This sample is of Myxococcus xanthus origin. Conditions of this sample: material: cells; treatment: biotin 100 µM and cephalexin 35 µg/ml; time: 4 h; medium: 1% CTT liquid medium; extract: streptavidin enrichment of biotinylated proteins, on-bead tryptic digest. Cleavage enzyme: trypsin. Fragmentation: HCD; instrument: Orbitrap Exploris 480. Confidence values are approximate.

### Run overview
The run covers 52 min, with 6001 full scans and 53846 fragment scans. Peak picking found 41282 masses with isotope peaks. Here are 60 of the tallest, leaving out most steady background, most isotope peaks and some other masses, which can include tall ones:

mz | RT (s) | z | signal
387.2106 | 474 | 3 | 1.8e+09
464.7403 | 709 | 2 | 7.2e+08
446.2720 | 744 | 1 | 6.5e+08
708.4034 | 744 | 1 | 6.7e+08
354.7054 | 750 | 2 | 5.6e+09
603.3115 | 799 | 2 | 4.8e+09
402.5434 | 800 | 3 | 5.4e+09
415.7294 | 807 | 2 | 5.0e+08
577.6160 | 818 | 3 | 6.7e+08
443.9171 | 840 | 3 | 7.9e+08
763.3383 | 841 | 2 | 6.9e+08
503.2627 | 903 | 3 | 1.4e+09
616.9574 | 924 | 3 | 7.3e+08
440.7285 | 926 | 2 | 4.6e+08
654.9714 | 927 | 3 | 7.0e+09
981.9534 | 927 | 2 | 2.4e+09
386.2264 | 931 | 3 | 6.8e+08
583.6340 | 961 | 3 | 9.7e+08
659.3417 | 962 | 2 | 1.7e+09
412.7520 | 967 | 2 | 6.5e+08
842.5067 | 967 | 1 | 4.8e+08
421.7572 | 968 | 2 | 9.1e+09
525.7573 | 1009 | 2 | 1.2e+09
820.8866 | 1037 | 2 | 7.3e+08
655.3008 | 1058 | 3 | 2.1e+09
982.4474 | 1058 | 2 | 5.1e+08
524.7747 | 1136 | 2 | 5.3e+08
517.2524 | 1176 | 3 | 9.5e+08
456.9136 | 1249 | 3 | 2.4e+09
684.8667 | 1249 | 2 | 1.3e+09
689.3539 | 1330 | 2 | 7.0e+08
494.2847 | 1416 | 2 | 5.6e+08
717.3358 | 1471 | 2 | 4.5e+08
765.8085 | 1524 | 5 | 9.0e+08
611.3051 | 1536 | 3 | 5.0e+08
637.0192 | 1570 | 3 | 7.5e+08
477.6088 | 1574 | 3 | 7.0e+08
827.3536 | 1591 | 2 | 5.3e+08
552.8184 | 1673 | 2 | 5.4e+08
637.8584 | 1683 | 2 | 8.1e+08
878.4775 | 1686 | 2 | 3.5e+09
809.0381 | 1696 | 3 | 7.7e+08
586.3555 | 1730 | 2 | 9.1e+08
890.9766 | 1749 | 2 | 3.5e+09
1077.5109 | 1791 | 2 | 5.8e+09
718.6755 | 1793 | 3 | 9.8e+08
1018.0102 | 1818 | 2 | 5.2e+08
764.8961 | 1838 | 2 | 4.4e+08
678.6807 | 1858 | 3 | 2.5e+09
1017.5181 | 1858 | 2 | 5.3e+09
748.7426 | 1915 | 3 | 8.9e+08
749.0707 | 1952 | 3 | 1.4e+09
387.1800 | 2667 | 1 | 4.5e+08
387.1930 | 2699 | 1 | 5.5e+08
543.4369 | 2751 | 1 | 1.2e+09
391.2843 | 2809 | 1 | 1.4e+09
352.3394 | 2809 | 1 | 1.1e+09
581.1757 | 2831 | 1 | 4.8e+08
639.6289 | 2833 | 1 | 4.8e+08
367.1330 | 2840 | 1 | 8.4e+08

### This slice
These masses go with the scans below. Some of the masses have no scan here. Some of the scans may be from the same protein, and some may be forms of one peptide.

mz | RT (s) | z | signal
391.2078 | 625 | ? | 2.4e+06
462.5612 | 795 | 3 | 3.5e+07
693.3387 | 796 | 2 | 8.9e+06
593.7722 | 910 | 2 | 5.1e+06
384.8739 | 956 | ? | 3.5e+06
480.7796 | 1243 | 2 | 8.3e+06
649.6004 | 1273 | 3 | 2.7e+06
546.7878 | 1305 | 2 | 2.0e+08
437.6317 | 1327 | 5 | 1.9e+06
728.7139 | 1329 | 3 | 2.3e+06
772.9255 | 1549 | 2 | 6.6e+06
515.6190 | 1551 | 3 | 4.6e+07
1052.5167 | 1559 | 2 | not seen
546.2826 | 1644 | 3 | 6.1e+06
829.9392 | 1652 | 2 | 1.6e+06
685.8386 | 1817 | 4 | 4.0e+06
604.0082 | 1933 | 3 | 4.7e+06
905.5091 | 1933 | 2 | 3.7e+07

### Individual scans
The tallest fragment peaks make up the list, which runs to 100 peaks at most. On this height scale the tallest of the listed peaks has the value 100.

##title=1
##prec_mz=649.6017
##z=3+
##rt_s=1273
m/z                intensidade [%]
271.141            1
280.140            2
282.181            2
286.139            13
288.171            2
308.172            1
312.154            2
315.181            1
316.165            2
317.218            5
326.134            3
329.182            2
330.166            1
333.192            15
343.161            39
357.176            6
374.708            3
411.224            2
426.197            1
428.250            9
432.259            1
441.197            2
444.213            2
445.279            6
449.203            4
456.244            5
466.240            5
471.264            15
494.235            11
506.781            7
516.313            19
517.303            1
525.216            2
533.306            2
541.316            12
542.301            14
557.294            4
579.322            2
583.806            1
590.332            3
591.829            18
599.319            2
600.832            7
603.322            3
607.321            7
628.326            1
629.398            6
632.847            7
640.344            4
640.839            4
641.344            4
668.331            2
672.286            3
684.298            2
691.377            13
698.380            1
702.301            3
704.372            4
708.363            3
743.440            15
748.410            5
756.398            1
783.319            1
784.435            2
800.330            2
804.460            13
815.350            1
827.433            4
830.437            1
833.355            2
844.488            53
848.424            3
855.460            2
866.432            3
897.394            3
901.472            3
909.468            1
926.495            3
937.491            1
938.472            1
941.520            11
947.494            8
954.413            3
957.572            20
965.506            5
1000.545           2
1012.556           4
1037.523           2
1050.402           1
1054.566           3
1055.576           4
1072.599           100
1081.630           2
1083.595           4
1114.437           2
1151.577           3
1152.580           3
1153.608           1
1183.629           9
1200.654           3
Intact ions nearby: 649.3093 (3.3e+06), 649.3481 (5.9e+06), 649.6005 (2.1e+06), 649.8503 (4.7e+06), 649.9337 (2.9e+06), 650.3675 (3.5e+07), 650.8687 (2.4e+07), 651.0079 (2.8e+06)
Interpretation: VAHFC[+57.0215]SMC[+57.0215]GPQFC[+57.0215]SMK
Confidence: good
Protein: Phosphomethylpyrimidine synthase (thiC, Q1D4L3)
Fragment annotation: y4 525.216, y5 672.286, y6 800.330, y7 897.394, y7++ 449.203, y8 954.413, y9 1114.437, b3 308.172, b6 702.301, b7 833.355, b9 1050.402, y6-NH3 783.319, b6-H2O 684.298
Likely co-fragmented peptide: VQDITNIAQAVK (2+, m/z 650.37): y3 317.218, b3 343.161, y4 445.279, b4 456.244, y5 516.313, b5 557.294, y6 629.398, y7 743.440, y8 844.488, b8 855.460, y9 957.572, y10 1072.599, y11 1200.654

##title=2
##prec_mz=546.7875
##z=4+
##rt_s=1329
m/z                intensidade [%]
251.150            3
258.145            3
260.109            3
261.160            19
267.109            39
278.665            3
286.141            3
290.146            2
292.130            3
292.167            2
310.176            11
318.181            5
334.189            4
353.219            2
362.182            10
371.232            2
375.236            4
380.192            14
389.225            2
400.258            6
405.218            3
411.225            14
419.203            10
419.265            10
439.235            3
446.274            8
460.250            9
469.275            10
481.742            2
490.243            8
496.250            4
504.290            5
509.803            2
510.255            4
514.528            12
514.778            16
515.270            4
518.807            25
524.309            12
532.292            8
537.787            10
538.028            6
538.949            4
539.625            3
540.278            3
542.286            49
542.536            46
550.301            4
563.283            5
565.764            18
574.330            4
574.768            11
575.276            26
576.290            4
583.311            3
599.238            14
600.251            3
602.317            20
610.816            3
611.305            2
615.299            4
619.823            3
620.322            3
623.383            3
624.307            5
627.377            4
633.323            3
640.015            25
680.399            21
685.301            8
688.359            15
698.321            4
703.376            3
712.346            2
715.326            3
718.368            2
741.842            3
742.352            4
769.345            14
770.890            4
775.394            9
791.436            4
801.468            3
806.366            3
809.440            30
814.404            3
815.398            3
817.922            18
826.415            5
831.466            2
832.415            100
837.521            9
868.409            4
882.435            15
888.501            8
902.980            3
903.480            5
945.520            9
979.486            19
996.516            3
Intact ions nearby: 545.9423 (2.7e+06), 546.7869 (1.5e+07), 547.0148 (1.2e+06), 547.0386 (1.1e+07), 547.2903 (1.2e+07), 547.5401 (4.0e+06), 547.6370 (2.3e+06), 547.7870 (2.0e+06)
Interpretation: EHLGLPDRDDVKEGVITYK
Confidence: firm
Protein: Phosphomethylpyrimidine synthase (thiC, Q1D4L3)
Fragment annotation: y2 310.176, y3 411.225, y4 524.309, y5 623.383, y6 680.399, y7 809.440, y7++ 405.218, y8++ 469.275, y9++ 518.807, y14++ 817.922, y15+++ 583.311, y16++ 902.980, y16+++ 602.317, y17+++ 640.015, y18++++ 514.528, b2 267.109, b3 380.192, b5 550.301, b10++ 574.768, b11++ 624.307, b12++ 688.359, y2-H2O 292.167, y7-H2O 791.436, y9-H2O++ 509.803, y12-NH3++ 703.376, b3-H2O 362.182, b4-H2O 419.203, b5-H2O 532.292, b10-H2O++ 565.764, b11-H2O++ 615.299, parent-H2O++++ 542.286, parent-NH3++++ 542.536, int. HL 251.150, int. KE 258.145, int. EGV 286.141, int. GVIT 371.232, y18++++ isotope 514.778, y16++ isotope 903.480
Likely co-fragmented peptide: LFGSIDAVDR (2+, m/z 546.79): b2 261.160, y2 290.146, b3 318.181, y4 460.250, y5 575.276, b6 633.323, y7 775.394, y8 832.415, y9 979.486

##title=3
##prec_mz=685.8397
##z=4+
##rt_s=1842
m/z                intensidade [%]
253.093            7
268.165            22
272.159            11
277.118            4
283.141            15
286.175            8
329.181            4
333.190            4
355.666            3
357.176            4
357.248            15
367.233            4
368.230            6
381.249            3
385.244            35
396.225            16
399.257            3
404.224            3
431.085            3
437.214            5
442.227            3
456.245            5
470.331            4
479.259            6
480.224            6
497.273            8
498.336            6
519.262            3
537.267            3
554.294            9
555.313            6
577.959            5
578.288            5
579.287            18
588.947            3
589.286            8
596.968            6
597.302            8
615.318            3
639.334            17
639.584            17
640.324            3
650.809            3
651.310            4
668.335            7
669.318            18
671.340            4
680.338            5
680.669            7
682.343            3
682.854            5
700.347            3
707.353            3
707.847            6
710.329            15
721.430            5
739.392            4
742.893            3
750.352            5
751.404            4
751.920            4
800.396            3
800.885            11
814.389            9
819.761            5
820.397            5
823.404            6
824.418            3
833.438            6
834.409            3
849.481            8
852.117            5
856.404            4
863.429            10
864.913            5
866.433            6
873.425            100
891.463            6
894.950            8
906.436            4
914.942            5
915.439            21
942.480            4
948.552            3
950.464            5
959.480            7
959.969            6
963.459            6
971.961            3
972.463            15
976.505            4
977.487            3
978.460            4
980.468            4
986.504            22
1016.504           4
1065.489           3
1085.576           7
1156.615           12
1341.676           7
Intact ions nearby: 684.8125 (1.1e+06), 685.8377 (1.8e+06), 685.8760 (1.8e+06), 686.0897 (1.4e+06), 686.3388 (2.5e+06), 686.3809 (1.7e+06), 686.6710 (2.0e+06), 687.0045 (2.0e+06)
Interpretation: HDVQVMIEGPGHVPMHLIQENMTK
Confidence: firm
Protein: Phosphomethylpyrimidine synthase (thiC, Q1D4L3)
Fragment annotation: y6 750.352, y7 863.429, y8 976.505, y11 1341.676, y11++ 671.340, y15++ 866.433, y15+++ 577.959, y16++ 894.950, y16+++ 596.968, y17++ 959.480, b2 253.093, b4 480.224, b5 579.287, b6 710.329, b6++ 355.666, b7 823.404, b12++ 650.809, b13++ 700.347, b15++ 814.389, b16+++ 588.947, y17-H2O++ 950.464, y15+++ isotope 578.288, y16+++ isotope 597.302, b12++ isotope 651.310

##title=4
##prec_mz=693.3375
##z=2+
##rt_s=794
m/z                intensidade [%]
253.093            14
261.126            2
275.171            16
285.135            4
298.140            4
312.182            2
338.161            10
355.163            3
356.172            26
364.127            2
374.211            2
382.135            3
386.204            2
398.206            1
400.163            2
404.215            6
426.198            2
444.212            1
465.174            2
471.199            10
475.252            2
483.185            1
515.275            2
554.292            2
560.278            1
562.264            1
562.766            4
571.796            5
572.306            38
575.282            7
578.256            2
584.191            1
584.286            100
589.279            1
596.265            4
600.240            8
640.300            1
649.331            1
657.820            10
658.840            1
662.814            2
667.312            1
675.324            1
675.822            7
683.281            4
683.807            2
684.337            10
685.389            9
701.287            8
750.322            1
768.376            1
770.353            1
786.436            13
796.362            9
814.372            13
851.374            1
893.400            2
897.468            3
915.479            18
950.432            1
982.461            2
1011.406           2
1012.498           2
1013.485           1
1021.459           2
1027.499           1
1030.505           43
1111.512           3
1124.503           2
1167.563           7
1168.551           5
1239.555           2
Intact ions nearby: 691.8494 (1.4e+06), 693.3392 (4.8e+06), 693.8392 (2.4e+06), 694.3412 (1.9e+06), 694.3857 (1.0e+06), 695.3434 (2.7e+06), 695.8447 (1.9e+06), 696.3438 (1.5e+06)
Interpretation: AFHDETLPAEGAK
Confidence: firm
Protein: Phosphomethylpyrimidine synthase (thiC, Q1D4L3)
Fragment annotation: y3 275.171, y4 404.215, y5 475.252, y6 572.306, y7 685.389, y8 786.436, y9 915.479, y10 1030.505, y11 1167.563, y11++ 584.286, y12++ 657.820, b3 356.172, b4 471.199, b5 600.240, b6 701.287, b7 814.372, b9 982.461, b10 1111.512, b12 1239.555, y4-H2O 386.204, y6-H2O 554.292, y9-H2O 897.468, y10-H2O 1012.498, y10-NH3 1013.485, y11-H2O++ 575.282, b3-H2O 338.161, b6-H2O 683.281, b7-H2O 796.362, parent-H2O++ 684.337, int. HD 253.093, int. FH 285.135, int. PAE 298.140, int. PAEG 355.163, int. HDE-H2O 364.127, int. HDE 382.135, int. FHD 400.163, int. PAEGA 426.198, int. HDET 483.185

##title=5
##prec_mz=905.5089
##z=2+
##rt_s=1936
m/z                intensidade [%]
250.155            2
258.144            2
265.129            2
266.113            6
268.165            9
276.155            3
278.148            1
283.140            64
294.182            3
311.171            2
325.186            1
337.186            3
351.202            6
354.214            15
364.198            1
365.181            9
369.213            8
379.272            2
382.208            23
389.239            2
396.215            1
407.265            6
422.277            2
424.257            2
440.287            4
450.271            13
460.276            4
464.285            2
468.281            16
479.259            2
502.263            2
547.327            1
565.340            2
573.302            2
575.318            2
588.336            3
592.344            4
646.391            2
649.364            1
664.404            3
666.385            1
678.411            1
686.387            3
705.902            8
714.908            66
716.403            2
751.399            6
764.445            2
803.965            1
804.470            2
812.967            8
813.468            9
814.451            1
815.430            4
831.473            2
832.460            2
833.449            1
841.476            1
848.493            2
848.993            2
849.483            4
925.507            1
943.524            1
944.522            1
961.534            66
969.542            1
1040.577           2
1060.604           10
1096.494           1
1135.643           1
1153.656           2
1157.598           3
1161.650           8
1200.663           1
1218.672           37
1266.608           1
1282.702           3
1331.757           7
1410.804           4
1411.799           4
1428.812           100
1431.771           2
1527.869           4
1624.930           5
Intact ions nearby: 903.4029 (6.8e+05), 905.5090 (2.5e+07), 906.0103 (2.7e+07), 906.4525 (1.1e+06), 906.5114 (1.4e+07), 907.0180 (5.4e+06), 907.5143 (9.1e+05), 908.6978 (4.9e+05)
Interpretation: NAPVPIGTVPIYQALEK
Confidence: firm
Protein: Phosphomethylpyrimidine synthase (thiC, Q1D4L3)
Fragment annotation: y2 276.155, y3 389.239, y4 460.276, y5 588.336, y6 751.399, y8 961.534, y9 1060.604, y10 1161.650, y11 1218.672, y12 1331.757, y12++ 666.385, y13 1428.812, y13++ 714.908, y14 1527.869, y14++ 764.445, y15 1624.930, y15++ 812.967, y16++ 848.493, b3 283.140, b4 382.208, b5 479.259, b6 592.344, b7 649.364, b9 849.483, y2-H2O 258.144, y8-H2O 943.524, y11-H2O 1200.663, y13-H2O 1410.804, y13-H2O++ 705.902, y15-H2O++ 803.965, b3-H2O 265.129, b3-NH3 266.113, b4-H2O 364.198, b4-NH3 365.181, b6-NH3 575.318, b9-H2O 831.473, b9-NH3 832.460, a4 354.214, int. APV 268.165, int. PVP 294.182, int. PIGT 369.213, int. PVPI 407.265, int. PVPIG 464.285, int. PIGTV 468.281, int. PIYQ 502.263, int. PIYQA 573.302, int. PIYQAL 686.387, y15-H2O++ isotope 804.470, y15++ isotope 813.468, y16++ isotope 848.993, y8-H2O isotope 944.522, y13-H2O isotope 1411.799

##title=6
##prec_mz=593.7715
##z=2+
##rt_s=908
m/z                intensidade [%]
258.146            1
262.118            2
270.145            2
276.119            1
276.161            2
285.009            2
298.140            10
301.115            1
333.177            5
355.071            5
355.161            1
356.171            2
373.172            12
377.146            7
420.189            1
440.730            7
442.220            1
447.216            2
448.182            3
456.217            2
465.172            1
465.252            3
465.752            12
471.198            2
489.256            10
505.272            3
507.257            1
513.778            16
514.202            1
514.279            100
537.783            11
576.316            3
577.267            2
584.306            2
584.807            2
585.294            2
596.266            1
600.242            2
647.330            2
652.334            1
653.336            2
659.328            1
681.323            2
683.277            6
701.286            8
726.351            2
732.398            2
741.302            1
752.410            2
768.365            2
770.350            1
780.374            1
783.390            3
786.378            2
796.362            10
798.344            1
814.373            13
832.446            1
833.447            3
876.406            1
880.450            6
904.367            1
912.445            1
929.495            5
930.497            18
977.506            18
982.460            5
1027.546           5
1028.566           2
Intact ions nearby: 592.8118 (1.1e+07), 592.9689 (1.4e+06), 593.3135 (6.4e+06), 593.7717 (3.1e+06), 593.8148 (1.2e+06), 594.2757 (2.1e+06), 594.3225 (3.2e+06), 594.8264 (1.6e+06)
Relative to scan 4, this peptide measures about 199.13 Da lighter. The peaks in common include that scan's b3, b4, b5, b6, b7 and b9. Shifted by that mass: scan 4's y5 to 276.119 (y3 here), y6 to 373.172 (y4 here).
Interpretation: AFHDETLPAEG
Confidence: firm
Protein: Phosphomethylpyrimidine synthase (thiC, Q1D4L3)
Fragment annotation: y3 276.119, y4 373.172, b3 356.171, b4 471.198, b5 600.242, b6 701.286, b7 814.373, b8++ 456.217, b9 982.460, y4-H2O 355.161, b6-H2O 683.277, b7-H2O 796.362, b8-H2O++ 447.216, a7 786.378

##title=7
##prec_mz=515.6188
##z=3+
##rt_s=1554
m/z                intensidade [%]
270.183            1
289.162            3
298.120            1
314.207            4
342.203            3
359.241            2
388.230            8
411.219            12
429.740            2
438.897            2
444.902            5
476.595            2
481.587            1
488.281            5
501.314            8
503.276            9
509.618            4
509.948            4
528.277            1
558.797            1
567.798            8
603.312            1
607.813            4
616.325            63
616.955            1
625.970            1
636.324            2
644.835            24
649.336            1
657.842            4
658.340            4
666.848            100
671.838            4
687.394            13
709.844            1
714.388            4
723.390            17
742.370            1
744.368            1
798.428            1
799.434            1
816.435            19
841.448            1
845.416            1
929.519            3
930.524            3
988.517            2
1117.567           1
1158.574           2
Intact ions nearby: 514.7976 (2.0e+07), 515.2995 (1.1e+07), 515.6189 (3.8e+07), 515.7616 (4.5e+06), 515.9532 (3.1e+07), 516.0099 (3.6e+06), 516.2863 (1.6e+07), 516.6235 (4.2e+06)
Interpretation: VITPEFVRDEIAR
Confidence: firm
Protein: Phosphomethylpyrimidine synthase (thiC, Q1D4L3)
Fragment annotation: y3 359.241, y4 488.281, y5 603.312, y7++ 429.740, y8++ 503.276, y9++ 567.798, y10++ 616.325, y10+++ 411.219, y11++ 666.848, y11+++ 444.902, y12++ 723.390, b3 314.207, y7-NH3 841.448, y8-NH3 988.517, y9-NH3 1117.567, y9-H2O++ 558.797, y10-NH3++ 607.813, y11-H2O++ 657.842, y11-NH3++ 658.340, y12-H2O++ 714.388, parent-H2O+++ 509.618, parent-NH3+++ 509.948, int. PEFVRD 744.368
Likely co-fragmented peptide: VLEWIVNR (2+, m/z 514.80): y2 289.162, b3 342.203, y3 388.230, y4 501.314, y5 687.394, y6 816.435, y7 929.519

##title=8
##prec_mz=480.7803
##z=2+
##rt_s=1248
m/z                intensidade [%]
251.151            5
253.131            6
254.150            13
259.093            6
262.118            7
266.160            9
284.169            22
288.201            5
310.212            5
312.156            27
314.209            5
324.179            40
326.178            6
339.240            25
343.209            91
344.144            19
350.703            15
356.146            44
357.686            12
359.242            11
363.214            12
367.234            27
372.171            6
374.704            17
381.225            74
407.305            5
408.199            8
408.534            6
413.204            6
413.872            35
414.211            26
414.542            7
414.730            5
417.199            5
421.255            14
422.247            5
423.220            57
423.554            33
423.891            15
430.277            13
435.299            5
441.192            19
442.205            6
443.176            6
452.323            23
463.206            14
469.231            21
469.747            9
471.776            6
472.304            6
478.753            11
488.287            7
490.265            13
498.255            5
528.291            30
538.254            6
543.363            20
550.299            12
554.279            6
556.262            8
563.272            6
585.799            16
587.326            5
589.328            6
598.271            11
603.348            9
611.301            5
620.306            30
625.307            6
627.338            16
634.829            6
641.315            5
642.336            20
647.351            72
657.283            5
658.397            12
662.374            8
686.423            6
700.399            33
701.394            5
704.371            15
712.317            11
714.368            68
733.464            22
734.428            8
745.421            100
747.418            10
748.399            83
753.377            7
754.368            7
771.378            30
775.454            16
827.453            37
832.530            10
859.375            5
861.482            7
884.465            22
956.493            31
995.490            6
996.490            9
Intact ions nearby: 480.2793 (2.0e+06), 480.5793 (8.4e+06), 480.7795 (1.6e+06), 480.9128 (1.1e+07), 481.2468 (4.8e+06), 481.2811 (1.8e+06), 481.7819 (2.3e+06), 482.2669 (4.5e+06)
Relative to scan 7, the neutral mass is about 584.29 Da lighter. Shared peaks include that scan's b3. Moved by the same mass, divided by the ion's charge: scan 7's y10++ to 324.179 (y5++ here), y11++ to 374.704 (y6++ here).
Interpretation: VITPEFVR
Confidence: good
Protein: Phosphomethylpyrimidine synthase (thiC, Q1D4L3)
Fragment annotation: y3 421.255, y4 550.299, y5 647.351, y5++ 324.179, y6 748.399, y6++ 374.704, y7 861.482, b3 314.209, parent-H2O++ 471.776
Likely co-fragmented peptide: ATPDVEISFHPAR (3+, m/z 480.58): y3 343.209, y5 627.338, y6 714.368, y7 827.453, y8 956.493

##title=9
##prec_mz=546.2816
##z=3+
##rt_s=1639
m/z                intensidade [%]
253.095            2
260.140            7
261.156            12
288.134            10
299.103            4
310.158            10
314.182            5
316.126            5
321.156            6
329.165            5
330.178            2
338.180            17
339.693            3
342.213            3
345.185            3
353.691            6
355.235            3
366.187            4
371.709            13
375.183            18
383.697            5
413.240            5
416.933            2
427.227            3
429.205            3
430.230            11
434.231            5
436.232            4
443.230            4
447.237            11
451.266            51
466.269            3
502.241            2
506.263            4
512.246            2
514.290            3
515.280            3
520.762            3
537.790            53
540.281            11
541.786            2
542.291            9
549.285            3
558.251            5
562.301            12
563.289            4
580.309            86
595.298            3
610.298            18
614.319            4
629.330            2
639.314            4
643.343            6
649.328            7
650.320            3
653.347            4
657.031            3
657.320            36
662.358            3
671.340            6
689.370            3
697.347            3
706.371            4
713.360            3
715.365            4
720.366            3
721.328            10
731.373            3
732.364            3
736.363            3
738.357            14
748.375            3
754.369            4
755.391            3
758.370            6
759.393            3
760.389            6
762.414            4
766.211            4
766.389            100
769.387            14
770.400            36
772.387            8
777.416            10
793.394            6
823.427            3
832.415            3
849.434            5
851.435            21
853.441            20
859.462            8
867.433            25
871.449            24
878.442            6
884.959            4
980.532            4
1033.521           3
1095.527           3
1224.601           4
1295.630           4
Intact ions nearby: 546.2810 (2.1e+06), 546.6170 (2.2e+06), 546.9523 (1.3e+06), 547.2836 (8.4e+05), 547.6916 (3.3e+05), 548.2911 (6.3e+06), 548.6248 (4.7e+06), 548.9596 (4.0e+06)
Interpretation: VGGKAEDLTWELYR
Confidence: firm
Protein: Phosphomethylpyrimidine synthase (thiC, Q1D4L3)
Fragment annotation: y2 338.180, y3 451.266, y4 580.309, y5 766.389, y5++ 383.697, y6 867.433, y7 980.532, y8 1095.527, y9 1224.601, y10 1295.630, y13++ 769.387, b4 342.213, b6 542.291, b7 657.320, b7++ 329.165, b8 770.400, b9 871.449, b9++ 436.232, b12++ 650.320, y2-NH3 321.156, y4-H2O 562.301, y4-NH3 563.289, y5-H2O 748.375, y5-NH3++ 375.183, y6-H2O 849.434, y12-NH3++ 732.364, y13-H2O++ 760.389, b7-H2O 639.314, b9-H2O 853.441, b9-H2O++ 427.227, b10-NH3++ 520.762, parent-H2O+++ 540.281, int. TW-CO 260.140, int. TW 288.134, int. GGKA 314.182, int. WE 316.126

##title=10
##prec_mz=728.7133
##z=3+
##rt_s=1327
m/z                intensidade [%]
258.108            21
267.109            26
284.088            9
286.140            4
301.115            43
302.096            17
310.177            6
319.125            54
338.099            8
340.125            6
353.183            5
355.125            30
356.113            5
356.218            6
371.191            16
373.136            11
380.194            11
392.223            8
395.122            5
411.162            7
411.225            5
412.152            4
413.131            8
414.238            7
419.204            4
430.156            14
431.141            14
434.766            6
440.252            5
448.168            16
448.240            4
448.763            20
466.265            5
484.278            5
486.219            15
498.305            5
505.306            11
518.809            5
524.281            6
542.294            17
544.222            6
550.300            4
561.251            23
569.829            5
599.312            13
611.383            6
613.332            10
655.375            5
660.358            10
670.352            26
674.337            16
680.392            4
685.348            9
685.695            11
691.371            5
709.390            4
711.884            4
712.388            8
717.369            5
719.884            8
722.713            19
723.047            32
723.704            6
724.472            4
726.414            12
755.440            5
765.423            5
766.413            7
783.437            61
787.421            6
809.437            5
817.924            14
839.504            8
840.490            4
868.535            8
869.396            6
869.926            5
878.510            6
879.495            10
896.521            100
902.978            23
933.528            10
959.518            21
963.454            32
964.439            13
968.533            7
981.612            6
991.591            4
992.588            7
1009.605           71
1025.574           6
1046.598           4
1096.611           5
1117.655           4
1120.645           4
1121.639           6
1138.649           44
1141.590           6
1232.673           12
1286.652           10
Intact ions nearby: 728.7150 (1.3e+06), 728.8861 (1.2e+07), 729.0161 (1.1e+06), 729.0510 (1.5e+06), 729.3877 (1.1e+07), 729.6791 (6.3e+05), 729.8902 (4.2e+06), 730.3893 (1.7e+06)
Same neutral mass as scan 2, in a different charge state and at about the same time. Shared peaks include that scan's b5, y2, y3, y6, y7, y9++, y14++ and y16++.
Interpretation: EHLGLPDRDDVKEGVITYK
Confidence: good
Protein: Phosphomethylpyrimidine synthase (thiC, Q1D4L3)
Fragment annotation: y2 310.177, y3 411.225, y6 680.392, y7 809.437, y9++ 518.809, y12++ 711.884, y14++ 817.924, y16++ 902.978, y17++ 959.518, b2 267.109, b3 380.194, b5 550.300, b4-H2O 419.204, parent-H2O+++ 722.713, parent-NH3+++ 723.047

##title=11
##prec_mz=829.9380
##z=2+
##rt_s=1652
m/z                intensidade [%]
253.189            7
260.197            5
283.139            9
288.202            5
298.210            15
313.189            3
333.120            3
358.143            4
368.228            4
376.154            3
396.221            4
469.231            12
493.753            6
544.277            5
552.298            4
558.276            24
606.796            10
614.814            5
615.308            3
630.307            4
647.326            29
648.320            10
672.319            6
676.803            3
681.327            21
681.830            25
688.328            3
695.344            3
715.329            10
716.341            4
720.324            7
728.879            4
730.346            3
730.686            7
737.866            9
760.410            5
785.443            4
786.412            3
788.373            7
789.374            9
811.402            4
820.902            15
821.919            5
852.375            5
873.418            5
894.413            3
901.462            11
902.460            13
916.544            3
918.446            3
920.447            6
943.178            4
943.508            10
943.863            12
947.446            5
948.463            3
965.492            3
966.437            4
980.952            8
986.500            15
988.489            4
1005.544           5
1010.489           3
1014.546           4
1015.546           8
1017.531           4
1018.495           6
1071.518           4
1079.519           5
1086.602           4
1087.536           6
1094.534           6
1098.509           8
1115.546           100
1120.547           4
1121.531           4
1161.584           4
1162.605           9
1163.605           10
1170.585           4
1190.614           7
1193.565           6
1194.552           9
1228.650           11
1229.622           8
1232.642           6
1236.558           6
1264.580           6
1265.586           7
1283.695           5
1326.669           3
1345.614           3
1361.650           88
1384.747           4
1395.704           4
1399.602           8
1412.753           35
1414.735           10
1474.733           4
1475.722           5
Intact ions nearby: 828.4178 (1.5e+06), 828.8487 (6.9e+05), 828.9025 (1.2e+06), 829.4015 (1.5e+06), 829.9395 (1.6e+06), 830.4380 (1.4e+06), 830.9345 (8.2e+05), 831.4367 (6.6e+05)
Interpretation: AIIPANINHPELEPM
Confidence: good
Protein: Phosphomethylpyrimidine synthase (thiC, Q1D4L3)
Fragment annotation: y3 376.154, y6 715.329, y8 966.437, y9 1079.519, y10 1193.565, y11 1264.580, y12 1361.650, y12++ 681.327, y13 1474.733, y13++ 737.866, b3 298.210, b12 1283.695, b13 1412.753, y3-H2O 358.143, y12-H2O++ 672.319, y13-H2O++ 728.879, b13-NH3 1395.704, a13 1384.747, int. PAN 283.139, int. IPAN 396.221, int. PELE 469.231, int. PANINH 647.326, y12++ isotope 681.830, y11 isotope 1265.586

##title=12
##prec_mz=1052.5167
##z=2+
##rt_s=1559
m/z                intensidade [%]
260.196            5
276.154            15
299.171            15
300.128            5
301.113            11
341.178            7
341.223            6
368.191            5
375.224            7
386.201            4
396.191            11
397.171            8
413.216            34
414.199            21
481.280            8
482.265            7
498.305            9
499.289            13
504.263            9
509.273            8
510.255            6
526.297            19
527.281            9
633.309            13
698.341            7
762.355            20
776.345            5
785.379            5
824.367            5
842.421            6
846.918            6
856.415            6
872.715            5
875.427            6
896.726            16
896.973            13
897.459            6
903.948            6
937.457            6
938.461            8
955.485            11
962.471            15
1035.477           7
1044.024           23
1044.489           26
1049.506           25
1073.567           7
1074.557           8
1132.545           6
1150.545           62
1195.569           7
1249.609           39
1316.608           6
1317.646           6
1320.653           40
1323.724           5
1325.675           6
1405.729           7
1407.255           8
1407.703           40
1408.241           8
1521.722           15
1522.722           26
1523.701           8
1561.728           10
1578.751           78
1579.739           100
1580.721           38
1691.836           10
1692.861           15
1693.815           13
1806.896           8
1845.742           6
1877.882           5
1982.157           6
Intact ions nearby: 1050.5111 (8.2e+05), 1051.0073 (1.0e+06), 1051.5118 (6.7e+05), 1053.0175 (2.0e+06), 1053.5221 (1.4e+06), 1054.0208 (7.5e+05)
Interpretation: INANIGNSAVTSSIEEEVEK
Confidence: good
Protein: Phosphomethylpyrimidine synthase (thiC, Q1D4L3)
Fragment annotation: y2 276.154, y3 375.224, y4 504.263, y5 633.309, y6 762.355, y7 875.427, y8 962.471, y9 1049.506, y10 1150.545, y11 1249.609, y12 1320.653, y13 1407.703, y14 1521.722, y15 1578.751, y16 1691.836, b3 299.171, b4 413.216, b5 526.297, y10-H2O 1132.545, y15-NH3 1561.728, b4-NH3 396.191, b5-NH3 509.273, b10-NH3 937.457, b14-NH3 1325.675, a5 498.305, parent-NH3++ 1044.024, int. NAN 300.128, y14 isotope 1522.722

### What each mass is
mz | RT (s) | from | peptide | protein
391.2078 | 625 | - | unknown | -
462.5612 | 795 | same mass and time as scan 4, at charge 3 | AFHDETLPAEGAK | thiC
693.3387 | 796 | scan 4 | AFHDETLPAEGAK | thiC
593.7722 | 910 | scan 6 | AFHDETLPAEG | thiC
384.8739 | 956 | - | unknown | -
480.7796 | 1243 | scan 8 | VITPEFVR | thiC
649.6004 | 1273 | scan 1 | VAHFC[+57.0215]SMC[+57.0215]GPQFC[+57.0215]SMK | thiC
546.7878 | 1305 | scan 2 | EHLGLPDRDDVKEGVITYK | thiC
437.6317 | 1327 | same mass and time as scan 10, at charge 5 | EHLGLPDRDDVKEGVITYK | thiC
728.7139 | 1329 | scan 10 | EHLGLPDRDDVKEGVITYK | thiC
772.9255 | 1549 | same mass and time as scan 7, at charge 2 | VITPEFVRDEIAR | thiC
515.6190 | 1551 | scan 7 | VITPEFVRDEIAR | thiC
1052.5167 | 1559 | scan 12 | INANIGNSAVTSSIEEEVEK | thiC
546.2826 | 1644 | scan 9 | VGGKAEDLTWELYR | thiC
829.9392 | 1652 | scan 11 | AIIPANINHPELEPM | thiC
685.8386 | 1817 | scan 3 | HDVQVMIEGPGHVPMHLIQENMTK | thiC
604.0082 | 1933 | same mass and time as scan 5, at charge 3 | NAPVPIGTVPIYQALEK | thiC
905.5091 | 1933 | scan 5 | NAPVPIGTVPIYQALEK | thiC

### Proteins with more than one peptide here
- Scans 1, 2, 3, 4, 5, 6, 7, 8, 9, 10, 11 and 12: 11 peptides of Phosphomethylpyrimidine synthase (thiC, Q1D4L3). These scans cover residues 189-201, 204-218, 228-247, 278-308, 418-441, 492-510 and 556-584 of its 624 residues.